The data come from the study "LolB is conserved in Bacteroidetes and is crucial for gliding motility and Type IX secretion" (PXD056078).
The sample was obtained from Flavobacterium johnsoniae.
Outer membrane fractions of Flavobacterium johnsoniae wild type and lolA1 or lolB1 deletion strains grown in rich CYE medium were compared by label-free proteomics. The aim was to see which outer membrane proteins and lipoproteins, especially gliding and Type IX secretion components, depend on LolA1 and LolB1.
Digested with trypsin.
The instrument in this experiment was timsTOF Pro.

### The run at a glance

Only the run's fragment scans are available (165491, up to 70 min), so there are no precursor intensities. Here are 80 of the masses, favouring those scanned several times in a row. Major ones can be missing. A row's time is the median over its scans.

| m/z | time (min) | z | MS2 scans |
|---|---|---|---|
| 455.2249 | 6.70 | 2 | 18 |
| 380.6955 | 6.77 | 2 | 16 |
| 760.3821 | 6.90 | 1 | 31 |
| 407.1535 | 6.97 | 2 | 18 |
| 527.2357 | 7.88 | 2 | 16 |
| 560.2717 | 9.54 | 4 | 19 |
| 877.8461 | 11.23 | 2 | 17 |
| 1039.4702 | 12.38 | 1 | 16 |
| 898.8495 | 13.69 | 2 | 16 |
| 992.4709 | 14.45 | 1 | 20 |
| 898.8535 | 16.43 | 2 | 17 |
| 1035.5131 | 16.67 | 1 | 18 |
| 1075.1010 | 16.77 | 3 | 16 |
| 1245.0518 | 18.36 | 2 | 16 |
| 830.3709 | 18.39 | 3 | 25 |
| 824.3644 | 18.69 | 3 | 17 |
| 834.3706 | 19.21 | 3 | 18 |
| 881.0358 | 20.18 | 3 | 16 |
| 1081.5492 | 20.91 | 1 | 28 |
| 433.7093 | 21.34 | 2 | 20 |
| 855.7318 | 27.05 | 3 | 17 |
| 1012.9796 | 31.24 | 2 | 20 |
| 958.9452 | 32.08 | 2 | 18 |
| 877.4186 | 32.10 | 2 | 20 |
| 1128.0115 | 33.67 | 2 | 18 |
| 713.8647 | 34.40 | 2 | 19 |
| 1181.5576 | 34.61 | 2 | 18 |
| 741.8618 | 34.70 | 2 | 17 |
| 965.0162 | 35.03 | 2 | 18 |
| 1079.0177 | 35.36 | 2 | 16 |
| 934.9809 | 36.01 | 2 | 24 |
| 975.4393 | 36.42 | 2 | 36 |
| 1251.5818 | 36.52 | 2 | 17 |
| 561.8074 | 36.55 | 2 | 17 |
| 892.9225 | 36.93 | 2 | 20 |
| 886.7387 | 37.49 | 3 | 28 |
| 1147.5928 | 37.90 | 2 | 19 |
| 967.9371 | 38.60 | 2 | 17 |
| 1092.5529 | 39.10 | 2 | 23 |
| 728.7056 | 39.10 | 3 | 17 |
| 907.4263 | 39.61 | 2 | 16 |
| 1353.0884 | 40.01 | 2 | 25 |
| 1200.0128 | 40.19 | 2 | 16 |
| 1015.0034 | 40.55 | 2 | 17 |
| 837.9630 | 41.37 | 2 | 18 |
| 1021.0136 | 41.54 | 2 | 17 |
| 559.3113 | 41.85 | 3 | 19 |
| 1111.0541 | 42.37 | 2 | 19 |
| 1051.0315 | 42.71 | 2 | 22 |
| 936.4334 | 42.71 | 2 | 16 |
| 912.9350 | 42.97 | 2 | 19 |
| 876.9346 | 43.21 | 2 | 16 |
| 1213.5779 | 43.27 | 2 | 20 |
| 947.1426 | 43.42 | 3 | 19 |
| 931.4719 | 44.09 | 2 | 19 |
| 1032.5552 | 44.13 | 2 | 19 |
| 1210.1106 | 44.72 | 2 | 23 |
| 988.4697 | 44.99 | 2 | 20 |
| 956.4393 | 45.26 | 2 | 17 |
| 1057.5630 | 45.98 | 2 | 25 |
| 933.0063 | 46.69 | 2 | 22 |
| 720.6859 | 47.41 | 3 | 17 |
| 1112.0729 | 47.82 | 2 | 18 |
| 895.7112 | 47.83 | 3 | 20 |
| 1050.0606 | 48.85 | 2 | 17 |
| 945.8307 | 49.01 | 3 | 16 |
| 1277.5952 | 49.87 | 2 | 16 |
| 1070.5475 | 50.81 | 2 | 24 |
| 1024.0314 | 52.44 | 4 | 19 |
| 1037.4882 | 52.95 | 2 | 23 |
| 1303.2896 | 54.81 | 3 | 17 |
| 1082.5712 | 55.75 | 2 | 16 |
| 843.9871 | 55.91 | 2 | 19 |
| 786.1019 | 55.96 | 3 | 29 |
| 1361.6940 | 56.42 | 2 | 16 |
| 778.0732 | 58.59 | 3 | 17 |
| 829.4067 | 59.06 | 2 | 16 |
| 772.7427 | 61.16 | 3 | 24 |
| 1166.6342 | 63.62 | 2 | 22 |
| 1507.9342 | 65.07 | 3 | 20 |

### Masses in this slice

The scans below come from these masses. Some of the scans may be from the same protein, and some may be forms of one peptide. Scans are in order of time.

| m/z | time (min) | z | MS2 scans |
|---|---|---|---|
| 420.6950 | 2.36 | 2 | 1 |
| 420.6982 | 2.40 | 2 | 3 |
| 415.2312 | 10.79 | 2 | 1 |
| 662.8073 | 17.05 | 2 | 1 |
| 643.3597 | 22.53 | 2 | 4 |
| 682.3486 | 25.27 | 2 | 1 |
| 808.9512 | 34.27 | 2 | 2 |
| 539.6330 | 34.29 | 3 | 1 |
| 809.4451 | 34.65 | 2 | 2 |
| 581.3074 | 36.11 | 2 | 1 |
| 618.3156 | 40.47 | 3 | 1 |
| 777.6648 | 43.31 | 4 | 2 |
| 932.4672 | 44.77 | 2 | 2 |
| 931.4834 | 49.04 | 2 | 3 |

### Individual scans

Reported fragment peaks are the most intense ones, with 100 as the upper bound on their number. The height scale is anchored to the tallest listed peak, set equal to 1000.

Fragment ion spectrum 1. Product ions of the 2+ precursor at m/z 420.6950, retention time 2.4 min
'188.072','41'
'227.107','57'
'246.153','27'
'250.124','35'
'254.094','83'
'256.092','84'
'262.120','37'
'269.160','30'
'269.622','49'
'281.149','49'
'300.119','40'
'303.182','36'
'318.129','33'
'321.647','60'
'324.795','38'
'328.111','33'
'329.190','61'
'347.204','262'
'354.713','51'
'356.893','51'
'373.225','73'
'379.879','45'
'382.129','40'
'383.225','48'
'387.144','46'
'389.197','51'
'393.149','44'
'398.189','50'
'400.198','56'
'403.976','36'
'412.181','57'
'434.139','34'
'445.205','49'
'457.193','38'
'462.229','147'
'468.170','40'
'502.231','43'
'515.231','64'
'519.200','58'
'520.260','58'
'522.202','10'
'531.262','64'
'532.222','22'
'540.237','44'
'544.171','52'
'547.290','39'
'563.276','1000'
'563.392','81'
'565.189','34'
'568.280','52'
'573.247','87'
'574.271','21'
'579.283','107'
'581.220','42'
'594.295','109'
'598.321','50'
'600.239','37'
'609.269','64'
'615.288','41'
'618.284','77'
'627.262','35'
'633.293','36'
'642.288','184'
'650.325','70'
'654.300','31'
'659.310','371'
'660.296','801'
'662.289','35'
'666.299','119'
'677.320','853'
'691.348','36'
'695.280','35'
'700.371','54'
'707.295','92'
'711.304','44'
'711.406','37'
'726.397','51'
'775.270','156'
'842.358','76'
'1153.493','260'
Fragment annotation: y_2 246.153, y_3 347.204, y_4 462.229, y_5 563.276, y_6 677.320, y_3-H2O 329.190, y_4-NH3 445.205, y_6-H2O 659.310, y_6-NH3 660.296, parent-NH3++ 412.181, TDT-H2O internal 300.119, TDT internal 318.129
Possible sequences:
- YNTDTAR (confidence 0.99)
From: Cytochrome c assembly protein (Fjoh_2951, A5FFP0)

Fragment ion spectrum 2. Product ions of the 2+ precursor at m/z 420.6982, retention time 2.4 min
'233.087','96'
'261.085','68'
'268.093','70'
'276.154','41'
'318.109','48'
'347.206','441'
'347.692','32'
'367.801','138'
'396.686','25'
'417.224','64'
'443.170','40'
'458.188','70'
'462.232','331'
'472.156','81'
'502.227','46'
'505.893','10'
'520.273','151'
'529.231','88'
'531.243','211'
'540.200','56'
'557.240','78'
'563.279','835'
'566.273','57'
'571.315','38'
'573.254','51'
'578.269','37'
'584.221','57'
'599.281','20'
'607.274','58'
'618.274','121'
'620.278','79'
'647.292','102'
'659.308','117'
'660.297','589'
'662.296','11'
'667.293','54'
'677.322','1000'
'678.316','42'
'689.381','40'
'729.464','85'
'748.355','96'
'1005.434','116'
The same precursor as scan 1 and at about the same time. The peaks in common include scan 1's y_3, y_4, y_5 and y_6.
Fragment annotation: y_3 347.206, y_4 462.232, y_5 563.279, y_6 677.322, y_6-H2O 659.308, y_6-NH3 660.297, b_2-NH3 261.085
Possible sequences:
- YNTDTAR (confidence 0.99)
From: Cytochrome c assembly protein (Fjoh_2951, A5FFP0)

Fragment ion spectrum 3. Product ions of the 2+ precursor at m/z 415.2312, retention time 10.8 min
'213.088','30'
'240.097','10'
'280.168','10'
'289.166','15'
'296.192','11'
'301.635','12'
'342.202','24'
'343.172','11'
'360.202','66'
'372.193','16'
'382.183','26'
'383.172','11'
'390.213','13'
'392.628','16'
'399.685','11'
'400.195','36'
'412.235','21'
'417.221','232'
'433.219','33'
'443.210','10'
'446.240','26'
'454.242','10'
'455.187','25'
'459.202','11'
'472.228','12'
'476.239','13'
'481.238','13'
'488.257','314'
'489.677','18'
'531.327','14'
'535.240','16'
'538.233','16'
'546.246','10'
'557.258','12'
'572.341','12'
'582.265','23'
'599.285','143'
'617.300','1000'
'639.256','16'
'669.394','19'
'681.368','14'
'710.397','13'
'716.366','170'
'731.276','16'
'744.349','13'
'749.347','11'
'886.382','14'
Fragment annotation: y_3 289.166, y_4 360.202, y_5 417.221, y_6 488.257, y_7 617.300, y_8 716.366, b_3 342.202, y_4-NH3 343.172, y_5-NH3 400.195, y_7-H2O 599.285
Possible sequences:
- LVEAGAGGR (confidence 0.99)
From: Cytochrome c assembly protein (Fjoh_2951, A5FFP0)

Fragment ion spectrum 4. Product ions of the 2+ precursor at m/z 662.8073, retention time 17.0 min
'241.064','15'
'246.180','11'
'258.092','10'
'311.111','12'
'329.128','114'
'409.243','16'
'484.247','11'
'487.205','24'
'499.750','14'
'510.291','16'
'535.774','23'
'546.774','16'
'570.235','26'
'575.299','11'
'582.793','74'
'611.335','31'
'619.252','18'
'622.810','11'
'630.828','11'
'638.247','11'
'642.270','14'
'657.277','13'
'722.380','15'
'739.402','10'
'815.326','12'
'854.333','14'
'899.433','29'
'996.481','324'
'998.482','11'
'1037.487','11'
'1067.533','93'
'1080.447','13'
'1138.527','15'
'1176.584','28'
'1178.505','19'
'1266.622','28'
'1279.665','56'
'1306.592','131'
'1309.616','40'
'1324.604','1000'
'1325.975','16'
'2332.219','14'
Fragment annotation: -
Possible sequences: unidentified

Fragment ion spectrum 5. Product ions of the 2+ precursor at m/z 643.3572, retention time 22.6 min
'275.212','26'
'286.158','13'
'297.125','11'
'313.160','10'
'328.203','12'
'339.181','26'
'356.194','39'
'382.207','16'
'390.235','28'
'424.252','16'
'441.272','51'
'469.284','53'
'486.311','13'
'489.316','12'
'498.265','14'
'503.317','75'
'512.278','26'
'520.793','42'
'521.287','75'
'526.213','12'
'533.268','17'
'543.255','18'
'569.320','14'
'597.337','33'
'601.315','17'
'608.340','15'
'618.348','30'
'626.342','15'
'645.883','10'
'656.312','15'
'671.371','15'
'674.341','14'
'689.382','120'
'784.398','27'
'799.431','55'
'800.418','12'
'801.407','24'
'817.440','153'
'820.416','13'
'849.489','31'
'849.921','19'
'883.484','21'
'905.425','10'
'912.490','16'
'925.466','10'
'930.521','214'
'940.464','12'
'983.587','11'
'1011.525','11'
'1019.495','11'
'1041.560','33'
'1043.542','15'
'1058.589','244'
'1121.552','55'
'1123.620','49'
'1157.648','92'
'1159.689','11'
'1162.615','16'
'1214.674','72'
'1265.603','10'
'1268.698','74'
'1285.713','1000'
Fragment annotation: y_2 275.212, y_3 390.235, y_4 503.317, y_5 618.348, y_6 689.382, y_7 817.440, y_8 930.521, y_9 1058.589, y_10 1157.648, y_11 1214.674, b_4 356.194, b_5 469.284, b_6 597.337, b_10 1011.525, y_5-NH3 601.315, y_6-H2O 671.371, y_7-H2O 799.431, y_7-NH3 800.418, y_9-NH3 1041.560, y_9-H2O++ 520.793, y_9-NH3++ 521.287, parent 1285.713
Possible sequences:
- AGVQLQADLDKK (confidence 0.99)
From: DUF4407 domain-containing protein (Fjoh_1369, A5FK71)

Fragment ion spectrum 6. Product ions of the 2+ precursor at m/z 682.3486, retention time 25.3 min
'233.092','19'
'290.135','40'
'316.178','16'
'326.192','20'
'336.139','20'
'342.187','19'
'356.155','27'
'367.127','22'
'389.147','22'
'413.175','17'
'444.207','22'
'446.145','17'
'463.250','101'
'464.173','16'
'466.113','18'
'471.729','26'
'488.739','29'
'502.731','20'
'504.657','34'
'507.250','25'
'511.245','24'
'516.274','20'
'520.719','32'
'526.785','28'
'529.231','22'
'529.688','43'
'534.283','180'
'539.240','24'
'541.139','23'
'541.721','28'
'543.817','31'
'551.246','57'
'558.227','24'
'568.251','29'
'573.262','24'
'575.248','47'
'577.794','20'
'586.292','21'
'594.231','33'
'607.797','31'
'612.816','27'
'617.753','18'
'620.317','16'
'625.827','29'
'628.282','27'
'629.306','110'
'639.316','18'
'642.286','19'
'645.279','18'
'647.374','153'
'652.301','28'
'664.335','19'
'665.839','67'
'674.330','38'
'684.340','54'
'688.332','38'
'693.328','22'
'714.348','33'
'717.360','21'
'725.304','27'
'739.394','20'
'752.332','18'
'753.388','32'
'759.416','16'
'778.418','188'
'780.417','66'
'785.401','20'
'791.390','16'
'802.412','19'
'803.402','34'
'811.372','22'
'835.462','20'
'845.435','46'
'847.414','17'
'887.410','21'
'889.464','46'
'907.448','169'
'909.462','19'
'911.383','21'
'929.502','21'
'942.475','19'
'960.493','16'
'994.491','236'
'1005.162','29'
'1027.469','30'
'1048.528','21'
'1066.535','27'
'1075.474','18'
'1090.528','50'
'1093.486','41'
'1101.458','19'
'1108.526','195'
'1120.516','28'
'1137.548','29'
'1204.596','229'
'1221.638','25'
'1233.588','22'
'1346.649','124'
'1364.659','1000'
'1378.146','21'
Fragment annotation: y_4 463.250, y_5 534.283, y_6 647.374, y_7 778.418, y_8 907.448, y_9 994.491, y_10 1108.526, y_11 1221.638, b_6 586.292, y_5-H2O 516.274, y_9-H2O++ 488.739, y_10-H2O 1090.528, y_11-NH3 1204.596, LNSE internal 444.207
Possible sequences:
- AALNSEMIASQTK (confidence 0.99)
From: ATP-dependent endonuclease of the OLD family-like protein (Fjoh_3655, A5FDQ0)

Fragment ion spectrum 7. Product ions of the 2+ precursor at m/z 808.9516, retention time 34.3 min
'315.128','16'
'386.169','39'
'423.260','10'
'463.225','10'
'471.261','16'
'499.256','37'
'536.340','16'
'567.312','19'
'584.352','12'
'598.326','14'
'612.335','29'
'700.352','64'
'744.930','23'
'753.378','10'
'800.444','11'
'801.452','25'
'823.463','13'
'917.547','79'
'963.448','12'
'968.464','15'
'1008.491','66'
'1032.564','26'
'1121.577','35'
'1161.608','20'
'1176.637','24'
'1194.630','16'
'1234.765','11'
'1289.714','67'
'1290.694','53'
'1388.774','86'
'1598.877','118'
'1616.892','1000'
Fragment annotation: y_3 423.260, y_4 536.340, y_8 917.547, y_9 1032.564, y_10 1161.608, y_11 1289.714, y_12 1388.774, b_6 700.352, b_9 968.464, b_11 1194.630, b_5-H2O 567.312, b_11-H2O 1176.637, parent-NH3++ 800.444, parent 1616.892
Possible sequences:
- EVVKEDPNGILYLK (confidence 0.99)
From: Cytochrome c assembly protein (Fjoh_2951, A5FFP0)

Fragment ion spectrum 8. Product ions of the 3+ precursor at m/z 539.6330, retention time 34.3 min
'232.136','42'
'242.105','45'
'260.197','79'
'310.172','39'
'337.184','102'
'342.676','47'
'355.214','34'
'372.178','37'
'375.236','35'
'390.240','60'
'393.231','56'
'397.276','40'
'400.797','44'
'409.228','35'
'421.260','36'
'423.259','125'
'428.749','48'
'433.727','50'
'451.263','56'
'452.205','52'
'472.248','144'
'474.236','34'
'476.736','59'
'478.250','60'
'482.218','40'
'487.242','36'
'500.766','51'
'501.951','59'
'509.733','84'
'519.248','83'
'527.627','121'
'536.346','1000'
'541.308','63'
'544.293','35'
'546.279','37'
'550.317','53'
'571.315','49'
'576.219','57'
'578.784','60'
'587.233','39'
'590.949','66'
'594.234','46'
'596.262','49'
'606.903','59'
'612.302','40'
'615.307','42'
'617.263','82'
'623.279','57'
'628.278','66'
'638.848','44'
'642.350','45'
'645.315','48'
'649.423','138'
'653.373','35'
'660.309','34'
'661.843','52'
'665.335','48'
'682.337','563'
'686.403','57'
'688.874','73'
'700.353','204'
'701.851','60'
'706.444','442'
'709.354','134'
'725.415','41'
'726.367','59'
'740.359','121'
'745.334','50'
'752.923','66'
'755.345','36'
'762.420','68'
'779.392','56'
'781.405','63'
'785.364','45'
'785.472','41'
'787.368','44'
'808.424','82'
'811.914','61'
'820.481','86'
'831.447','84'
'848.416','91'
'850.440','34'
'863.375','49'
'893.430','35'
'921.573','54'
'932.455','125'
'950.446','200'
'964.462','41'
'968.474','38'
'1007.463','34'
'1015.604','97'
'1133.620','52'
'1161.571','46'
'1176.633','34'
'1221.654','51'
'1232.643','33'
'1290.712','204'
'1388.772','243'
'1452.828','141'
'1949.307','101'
The same neutral mass as scan 7, at another charge and at about the same time. Shared peaks include that scan's b_6, b_9, y_3, y_4 and y_12.
Fragment annotation: y_2 260.197, y_3 423.259, y_4 536.346, y_5 649.423, y_6 706.444, y_7 820.481, y_12 1388.772, b_6 700.353, b_9 968.474, b_3-H2O 310.172, b_6-H2O 682.337, b_7-H2O 779.392, b_8-H2O 893.430, b_9-H2O 950.446, b_11-H2O 1176.633, ILY internal 390.240
Possible sequences:
- EVVKEDPNGILYLK (confidence 0.99)
From: Cytochrome c assembly protein (Fjoh_2951, A5FFP0)

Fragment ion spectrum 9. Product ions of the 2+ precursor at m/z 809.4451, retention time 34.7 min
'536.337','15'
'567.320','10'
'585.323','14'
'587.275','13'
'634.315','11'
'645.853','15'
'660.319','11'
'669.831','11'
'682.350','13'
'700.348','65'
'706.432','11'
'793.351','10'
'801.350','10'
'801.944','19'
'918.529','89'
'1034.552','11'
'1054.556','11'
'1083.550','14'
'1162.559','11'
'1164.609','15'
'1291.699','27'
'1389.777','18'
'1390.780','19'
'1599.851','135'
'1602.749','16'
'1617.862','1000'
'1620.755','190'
Compared with scan 7, this peptide measures about 0.99 Da heavier. Recurring here: scan 7's b_6 and y_4. Moved by the same mass: that scan's y_8 to 918.529, y_12 to 1389.777.
Fragment annotation: y_4 536.337, y_8 918.529, y_11++ 645.853, y_12 1389.777, b_5 585.323, b_6 700.348, b_5-H2O 567.320, b_6-H2O 682.350, parent 1617.862, y_12 iso1 1390.780
Possible sequences:
- EVVKEDPN(+0.98)GILYLK (confidence 0.75)
From: Cytochrome c assembly protein (Fjoh_2951, A5FFP0), if the peptide is right

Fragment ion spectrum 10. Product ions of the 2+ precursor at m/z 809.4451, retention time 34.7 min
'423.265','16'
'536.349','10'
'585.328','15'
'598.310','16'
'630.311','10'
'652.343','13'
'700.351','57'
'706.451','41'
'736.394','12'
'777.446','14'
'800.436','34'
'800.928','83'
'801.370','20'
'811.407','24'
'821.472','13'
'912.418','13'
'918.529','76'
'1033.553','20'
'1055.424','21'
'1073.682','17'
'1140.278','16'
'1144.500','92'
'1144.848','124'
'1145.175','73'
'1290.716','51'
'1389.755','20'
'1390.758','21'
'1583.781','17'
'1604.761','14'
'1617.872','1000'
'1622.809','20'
Relative to scan 7, this peptide measures about 0.99 Da heavier. Shared peaks include that scan's b_6, y_3 and y_4. Moved by the same mass: scan 7's y_8 to 918.529, y_9 to 1033.553, y_11 to 1290.716, y_12 to 1389.755.
Fragment annotation: y_3 423.265, y_4 536.349, y_6 706.451, y_7 821.472, y_8 918.529, y_9 1033.553, y_11 1290.716, y_12 1389.755, b_5 585.328, b_6 700.351, b_8 912.418, b_11++ 598.310, b_13++ 736.394, parent-H2O++ 800.436, parent-NH3++ 800.928, parent 1617.872, y_12 iso1 1390.758
Possible sequences:
- EVVKEDPN(+0.98)GILYLK (confidence 0.99)
From: Cytochrome c assembly protein (Fjoh_2951, A5FFP0)

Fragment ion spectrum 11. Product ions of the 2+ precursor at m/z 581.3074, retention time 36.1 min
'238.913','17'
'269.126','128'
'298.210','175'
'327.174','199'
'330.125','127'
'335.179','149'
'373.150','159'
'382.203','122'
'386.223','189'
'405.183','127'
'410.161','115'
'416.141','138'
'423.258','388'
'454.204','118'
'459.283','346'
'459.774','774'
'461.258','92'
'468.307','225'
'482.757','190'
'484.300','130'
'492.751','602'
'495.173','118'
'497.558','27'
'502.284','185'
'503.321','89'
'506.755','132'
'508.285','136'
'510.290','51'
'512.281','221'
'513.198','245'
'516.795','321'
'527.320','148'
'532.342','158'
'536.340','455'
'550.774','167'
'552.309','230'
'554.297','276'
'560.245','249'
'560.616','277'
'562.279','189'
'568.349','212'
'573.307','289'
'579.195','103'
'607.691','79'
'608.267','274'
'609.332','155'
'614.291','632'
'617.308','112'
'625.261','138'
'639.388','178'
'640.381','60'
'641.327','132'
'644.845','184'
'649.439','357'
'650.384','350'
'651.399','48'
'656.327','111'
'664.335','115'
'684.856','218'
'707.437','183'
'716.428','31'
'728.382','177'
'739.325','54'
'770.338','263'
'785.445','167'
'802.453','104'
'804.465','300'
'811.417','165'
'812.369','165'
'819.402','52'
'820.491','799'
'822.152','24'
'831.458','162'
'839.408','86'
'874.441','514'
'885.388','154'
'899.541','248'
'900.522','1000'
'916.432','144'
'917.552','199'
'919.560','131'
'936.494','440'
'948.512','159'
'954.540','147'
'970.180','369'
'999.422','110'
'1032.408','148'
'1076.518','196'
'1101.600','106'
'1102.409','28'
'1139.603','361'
Compared with scan 8, this peptide measures about 455.28 Da lighter. Recurring here: that scan's y_3, y_4 and y_7. Moved by the same mass: that scan's b_9 to 513.198 (b_5 here).
Fragment annotation: y_3 423.258, y_4 536.340, y_5 649.439, y_7 820.491, y_8 917.552, y_8++ 459.283, y_9++ 516.795, b_5 513.198, y_8-NH3 900.522, y_9-NH3++ 508.285, b_6-H2O 608.267, b_8-NH3 885.388, PNG internal 269.126
Possible sequences:
- EDPNGILYLK (confidence 0.99)
From: Cytochrome c assembly protein (Fjoh_2951, A5FFP0)

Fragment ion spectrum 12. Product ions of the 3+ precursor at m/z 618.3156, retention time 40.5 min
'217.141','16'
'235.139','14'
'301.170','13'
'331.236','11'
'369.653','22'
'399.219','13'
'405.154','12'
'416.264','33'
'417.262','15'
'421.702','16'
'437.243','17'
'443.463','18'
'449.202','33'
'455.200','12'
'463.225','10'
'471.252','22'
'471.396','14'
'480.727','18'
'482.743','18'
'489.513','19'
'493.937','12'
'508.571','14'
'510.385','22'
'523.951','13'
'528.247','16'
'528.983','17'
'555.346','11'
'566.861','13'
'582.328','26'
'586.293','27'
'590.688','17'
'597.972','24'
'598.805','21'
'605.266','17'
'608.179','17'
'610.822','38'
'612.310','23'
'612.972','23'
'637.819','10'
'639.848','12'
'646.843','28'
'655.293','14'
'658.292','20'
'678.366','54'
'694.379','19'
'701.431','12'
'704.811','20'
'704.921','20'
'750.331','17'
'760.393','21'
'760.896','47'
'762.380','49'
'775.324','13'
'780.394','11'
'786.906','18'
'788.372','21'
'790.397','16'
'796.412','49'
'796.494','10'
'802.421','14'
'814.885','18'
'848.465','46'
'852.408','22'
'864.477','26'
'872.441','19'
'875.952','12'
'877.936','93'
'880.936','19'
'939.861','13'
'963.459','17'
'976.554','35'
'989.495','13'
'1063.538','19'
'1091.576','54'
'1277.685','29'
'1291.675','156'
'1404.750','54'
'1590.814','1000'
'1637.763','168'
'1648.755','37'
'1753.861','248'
Fragment annotation: y_3 416.264, y_5 678.366, y_7 848.465, y_8 976.554, y_9 1091.576, y_10++ 610.822, y_11 1291.675, y_12 1404.750, y_13++ 760.393, y_14 1590.814, y_15 1753.861, b_4 449.202, b_7 762.380, y_11-NH3++ 637.819, y_14-H2O++ 786.906, parent-H2O+++ 612.310
Possible sequences:
- VYADIAEDKGLFDLQR (confidence 0.99)
From: DUF4407 domain-containing protein (Fjoh_1369, A5FK71)

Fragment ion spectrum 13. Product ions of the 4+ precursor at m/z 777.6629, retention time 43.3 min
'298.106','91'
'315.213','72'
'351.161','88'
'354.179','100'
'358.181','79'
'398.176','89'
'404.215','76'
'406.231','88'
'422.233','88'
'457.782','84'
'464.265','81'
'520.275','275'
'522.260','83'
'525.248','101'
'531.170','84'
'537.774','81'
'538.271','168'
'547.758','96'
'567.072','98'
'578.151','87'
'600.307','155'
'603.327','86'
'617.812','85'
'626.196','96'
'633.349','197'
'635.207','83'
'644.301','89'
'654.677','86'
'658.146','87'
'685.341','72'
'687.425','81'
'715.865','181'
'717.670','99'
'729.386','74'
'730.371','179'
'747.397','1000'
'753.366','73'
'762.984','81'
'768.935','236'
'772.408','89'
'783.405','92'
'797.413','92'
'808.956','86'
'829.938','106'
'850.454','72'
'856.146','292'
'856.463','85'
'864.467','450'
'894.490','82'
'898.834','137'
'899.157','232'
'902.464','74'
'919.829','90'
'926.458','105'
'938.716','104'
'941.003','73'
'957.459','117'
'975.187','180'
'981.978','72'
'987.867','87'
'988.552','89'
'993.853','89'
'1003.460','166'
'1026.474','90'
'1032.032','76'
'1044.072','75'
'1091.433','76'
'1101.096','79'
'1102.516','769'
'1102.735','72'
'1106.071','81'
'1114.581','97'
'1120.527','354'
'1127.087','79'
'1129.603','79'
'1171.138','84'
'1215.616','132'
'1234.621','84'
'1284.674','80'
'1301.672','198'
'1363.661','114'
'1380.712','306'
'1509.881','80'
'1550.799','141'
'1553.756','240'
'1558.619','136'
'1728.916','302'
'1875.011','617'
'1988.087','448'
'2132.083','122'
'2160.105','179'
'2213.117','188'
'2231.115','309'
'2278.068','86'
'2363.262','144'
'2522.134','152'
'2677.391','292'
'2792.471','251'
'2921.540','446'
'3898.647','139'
Fragment annotation: y_4 406.231, y_5 520.275, y_6 633.349, y_7 747.397, y_10 988.552, y_13 1301.672, y_15++ 772.408, y_17++ 864.467, y_18 1875.011, y_19 1988.087, y_20++ 1044.072, y_21++ 1101.096, y_26 2792.471, y_27 2921.540, b_10 1120.527, b_12 1380.712, y_7-H2O 729.386, y_7-NH3 730.371, y_8-NH3++ 422.233, b_3-H2O 298.106, b_9-H2O 1003.460, b_10-H2O 1102.516, b_11-H2O 1215.616, b_12-NH3 1363.661, b_20-NH3 2160.105, b_21-NH3 2231.115, IHNV internal 464.265
Possible sequences:
- EGEVQNIHNVLFALNKPTDGAININTTGK (confidence 0.99)
From: Cytochrome c assembly protein (Fjoh_2951, A5FFP0)

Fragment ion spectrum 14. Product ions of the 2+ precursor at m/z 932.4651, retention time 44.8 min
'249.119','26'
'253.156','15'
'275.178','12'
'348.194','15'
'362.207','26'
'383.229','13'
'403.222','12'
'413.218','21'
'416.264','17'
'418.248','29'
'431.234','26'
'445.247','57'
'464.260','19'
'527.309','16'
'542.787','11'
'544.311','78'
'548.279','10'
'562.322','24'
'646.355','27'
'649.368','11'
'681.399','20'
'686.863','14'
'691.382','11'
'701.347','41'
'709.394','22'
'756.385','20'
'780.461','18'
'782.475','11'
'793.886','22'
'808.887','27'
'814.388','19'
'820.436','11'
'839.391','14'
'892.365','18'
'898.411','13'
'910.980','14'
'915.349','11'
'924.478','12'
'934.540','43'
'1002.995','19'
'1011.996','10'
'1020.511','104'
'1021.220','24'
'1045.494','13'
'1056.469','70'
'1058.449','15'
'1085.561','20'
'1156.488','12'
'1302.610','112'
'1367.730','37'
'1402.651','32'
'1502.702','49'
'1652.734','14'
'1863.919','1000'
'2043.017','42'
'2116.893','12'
Fragment annotation: y_9 1056.469, y_11 1302.610, y_12++ 701.347, y_13 1502.702, b_2 249.119, b_3 362.207, b_5 562.322, b_6 709.394, b_14++ 793.886, b_4-H2O 445.247, b_5-H2O 544.311, b_6-H2O 691.382, a_6 681.399, parent 1863.919, TVF internal 348.194
Possible sequences:
- TFLTVFVDGEYKGEMK (confidence 0.90)
From: Cytochrome c assembly protein (Fjoh_2951, A5FFP0)

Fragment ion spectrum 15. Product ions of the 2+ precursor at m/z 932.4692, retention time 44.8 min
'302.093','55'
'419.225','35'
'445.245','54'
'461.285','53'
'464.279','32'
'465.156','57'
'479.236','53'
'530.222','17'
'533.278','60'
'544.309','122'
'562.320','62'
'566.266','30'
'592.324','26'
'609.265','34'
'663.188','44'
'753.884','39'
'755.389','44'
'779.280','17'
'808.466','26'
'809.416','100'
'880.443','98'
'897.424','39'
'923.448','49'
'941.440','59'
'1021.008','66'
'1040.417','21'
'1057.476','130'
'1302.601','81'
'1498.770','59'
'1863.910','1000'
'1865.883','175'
Fragment annotation: y_5 592.324, y_6 755.389, y_8 941.440, y_11 1302.601, b_5 562.320, b_7 808.466, b_4-H2O 445.245, b_5-H2O 544.309, parent-H2O++ 923.448
Possible sequences:
- TFLTVFVDGEYKGEMK (confidence 0.90)
From: Cytochrome c assembly protein (Fjoh_2951, A5FFP0)

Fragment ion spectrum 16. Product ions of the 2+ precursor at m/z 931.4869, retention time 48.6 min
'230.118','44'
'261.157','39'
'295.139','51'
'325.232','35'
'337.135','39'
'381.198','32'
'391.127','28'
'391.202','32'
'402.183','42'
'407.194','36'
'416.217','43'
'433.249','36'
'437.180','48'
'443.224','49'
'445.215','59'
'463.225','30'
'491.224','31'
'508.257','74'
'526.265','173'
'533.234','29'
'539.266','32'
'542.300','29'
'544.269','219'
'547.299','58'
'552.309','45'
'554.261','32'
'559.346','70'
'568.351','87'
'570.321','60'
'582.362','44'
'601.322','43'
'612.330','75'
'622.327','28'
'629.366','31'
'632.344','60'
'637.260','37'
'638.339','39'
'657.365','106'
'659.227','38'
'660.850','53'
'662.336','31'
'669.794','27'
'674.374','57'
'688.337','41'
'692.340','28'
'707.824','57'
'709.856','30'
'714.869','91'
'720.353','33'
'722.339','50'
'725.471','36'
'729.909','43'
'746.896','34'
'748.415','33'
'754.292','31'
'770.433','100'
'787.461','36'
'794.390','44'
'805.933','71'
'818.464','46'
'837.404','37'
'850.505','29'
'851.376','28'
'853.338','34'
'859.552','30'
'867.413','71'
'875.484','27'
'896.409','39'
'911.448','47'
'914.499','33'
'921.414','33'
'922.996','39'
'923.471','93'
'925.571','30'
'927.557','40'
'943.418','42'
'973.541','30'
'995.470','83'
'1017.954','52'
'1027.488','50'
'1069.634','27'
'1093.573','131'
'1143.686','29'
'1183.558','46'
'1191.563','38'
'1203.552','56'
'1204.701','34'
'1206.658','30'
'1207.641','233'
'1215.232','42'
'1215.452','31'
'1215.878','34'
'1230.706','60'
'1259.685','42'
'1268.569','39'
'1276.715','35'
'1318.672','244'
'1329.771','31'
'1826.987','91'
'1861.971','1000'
Fragment annotation: y_5 547.299, y_6 662.336, y_9 995.470, y_12 1318.672, b_4 416.217, b_5 544.269, y_13-H2O++ 714.869, b_5-H2O 526.265
Possible sequences:
- VSQTQPIIEGFDGLMAR (confidence 0.90)
From: DUF4407 domain-containing protein (Fjoh_1369, A5FK71)
Probable co-eluting peptide: TTETTVSGLVSIDIEGIK [z=2] - y_5 559.346, y_6 674.374, y_7 787.461, y_13 1329.771

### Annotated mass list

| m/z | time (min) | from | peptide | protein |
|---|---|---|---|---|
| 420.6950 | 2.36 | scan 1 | YNTDTAR | Cytochrome c assembly protein (A5FFP0) |
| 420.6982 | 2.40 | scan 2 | YNTDTAR | Cytochrome c assembly protein (A5FFP0) |
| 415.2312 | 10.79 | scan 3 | LVEAGAGGR | Cytochrome c assembly protein (A5FFP0) |
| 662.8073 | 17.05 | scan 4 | not assigned | - |
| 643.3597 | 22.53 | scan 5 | AGVQLQADLDKK | DUF4407 domain-containing protein (A5FK71) |
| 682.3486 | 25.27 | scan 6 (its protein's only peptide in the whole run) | AALNSEMIASQTK | ATP-dependent endonuclease of the OLD family-like protein (A5FDQ0) (rests on one peptide) |
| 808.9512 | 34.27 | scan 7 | EVVKEDPNGILYLK | Cytochrome c assembly protein (A5FFP0) |
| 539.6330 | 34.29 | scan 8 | EVVKEDPNGILYLK | Cytochrome c assembly protein (A5FFP0) |
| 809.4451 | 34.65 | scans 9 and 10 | EVVKEDPN(+0.98)GILYLK | Cytochrome c assembly protein (A5FFP0) |
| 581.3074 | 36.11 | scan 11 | EDPNGILYLK | Cytochrome c assembly protein (A5FFP0) |
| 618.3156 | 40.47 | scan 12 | VYADIAEDKGLFDLQR | DUF4407 domain-containing protein (A5FK71) |
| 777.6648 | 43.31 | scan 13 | EGEVQNIHNVLFALNKPTDGAININTTGK | Cytochrome c assembly protein (A5FFP0) |
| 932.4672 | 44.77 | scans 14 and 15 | TFLTVFVDGEYKGEMK | Cytochrome c assembly protein (A5FFP0) |
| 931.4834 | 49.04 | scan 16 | VSQTQPIIEGFDGLMAR | DUF4407 domain-containing protein (A5FK71) |

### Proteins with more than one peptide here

- Scans 1, 2, 3, 7, 8, 10, 11, 13, 14 and 15: 6 peptides of Cytochrome c assembly protein (Fjoh_2951, A5FFP0). These scans cover residues 36-42, 121-136, 178-200 and 207-235 of its 1074 residues. Scan 9 may belong here too.
- Scans 5, 12 and 16: 3 peptides of DUF4407 domain-containing protein (Fjoh_1369, A5FK71). These scans cover residues 227-255 and 329-344 of its 366 residues.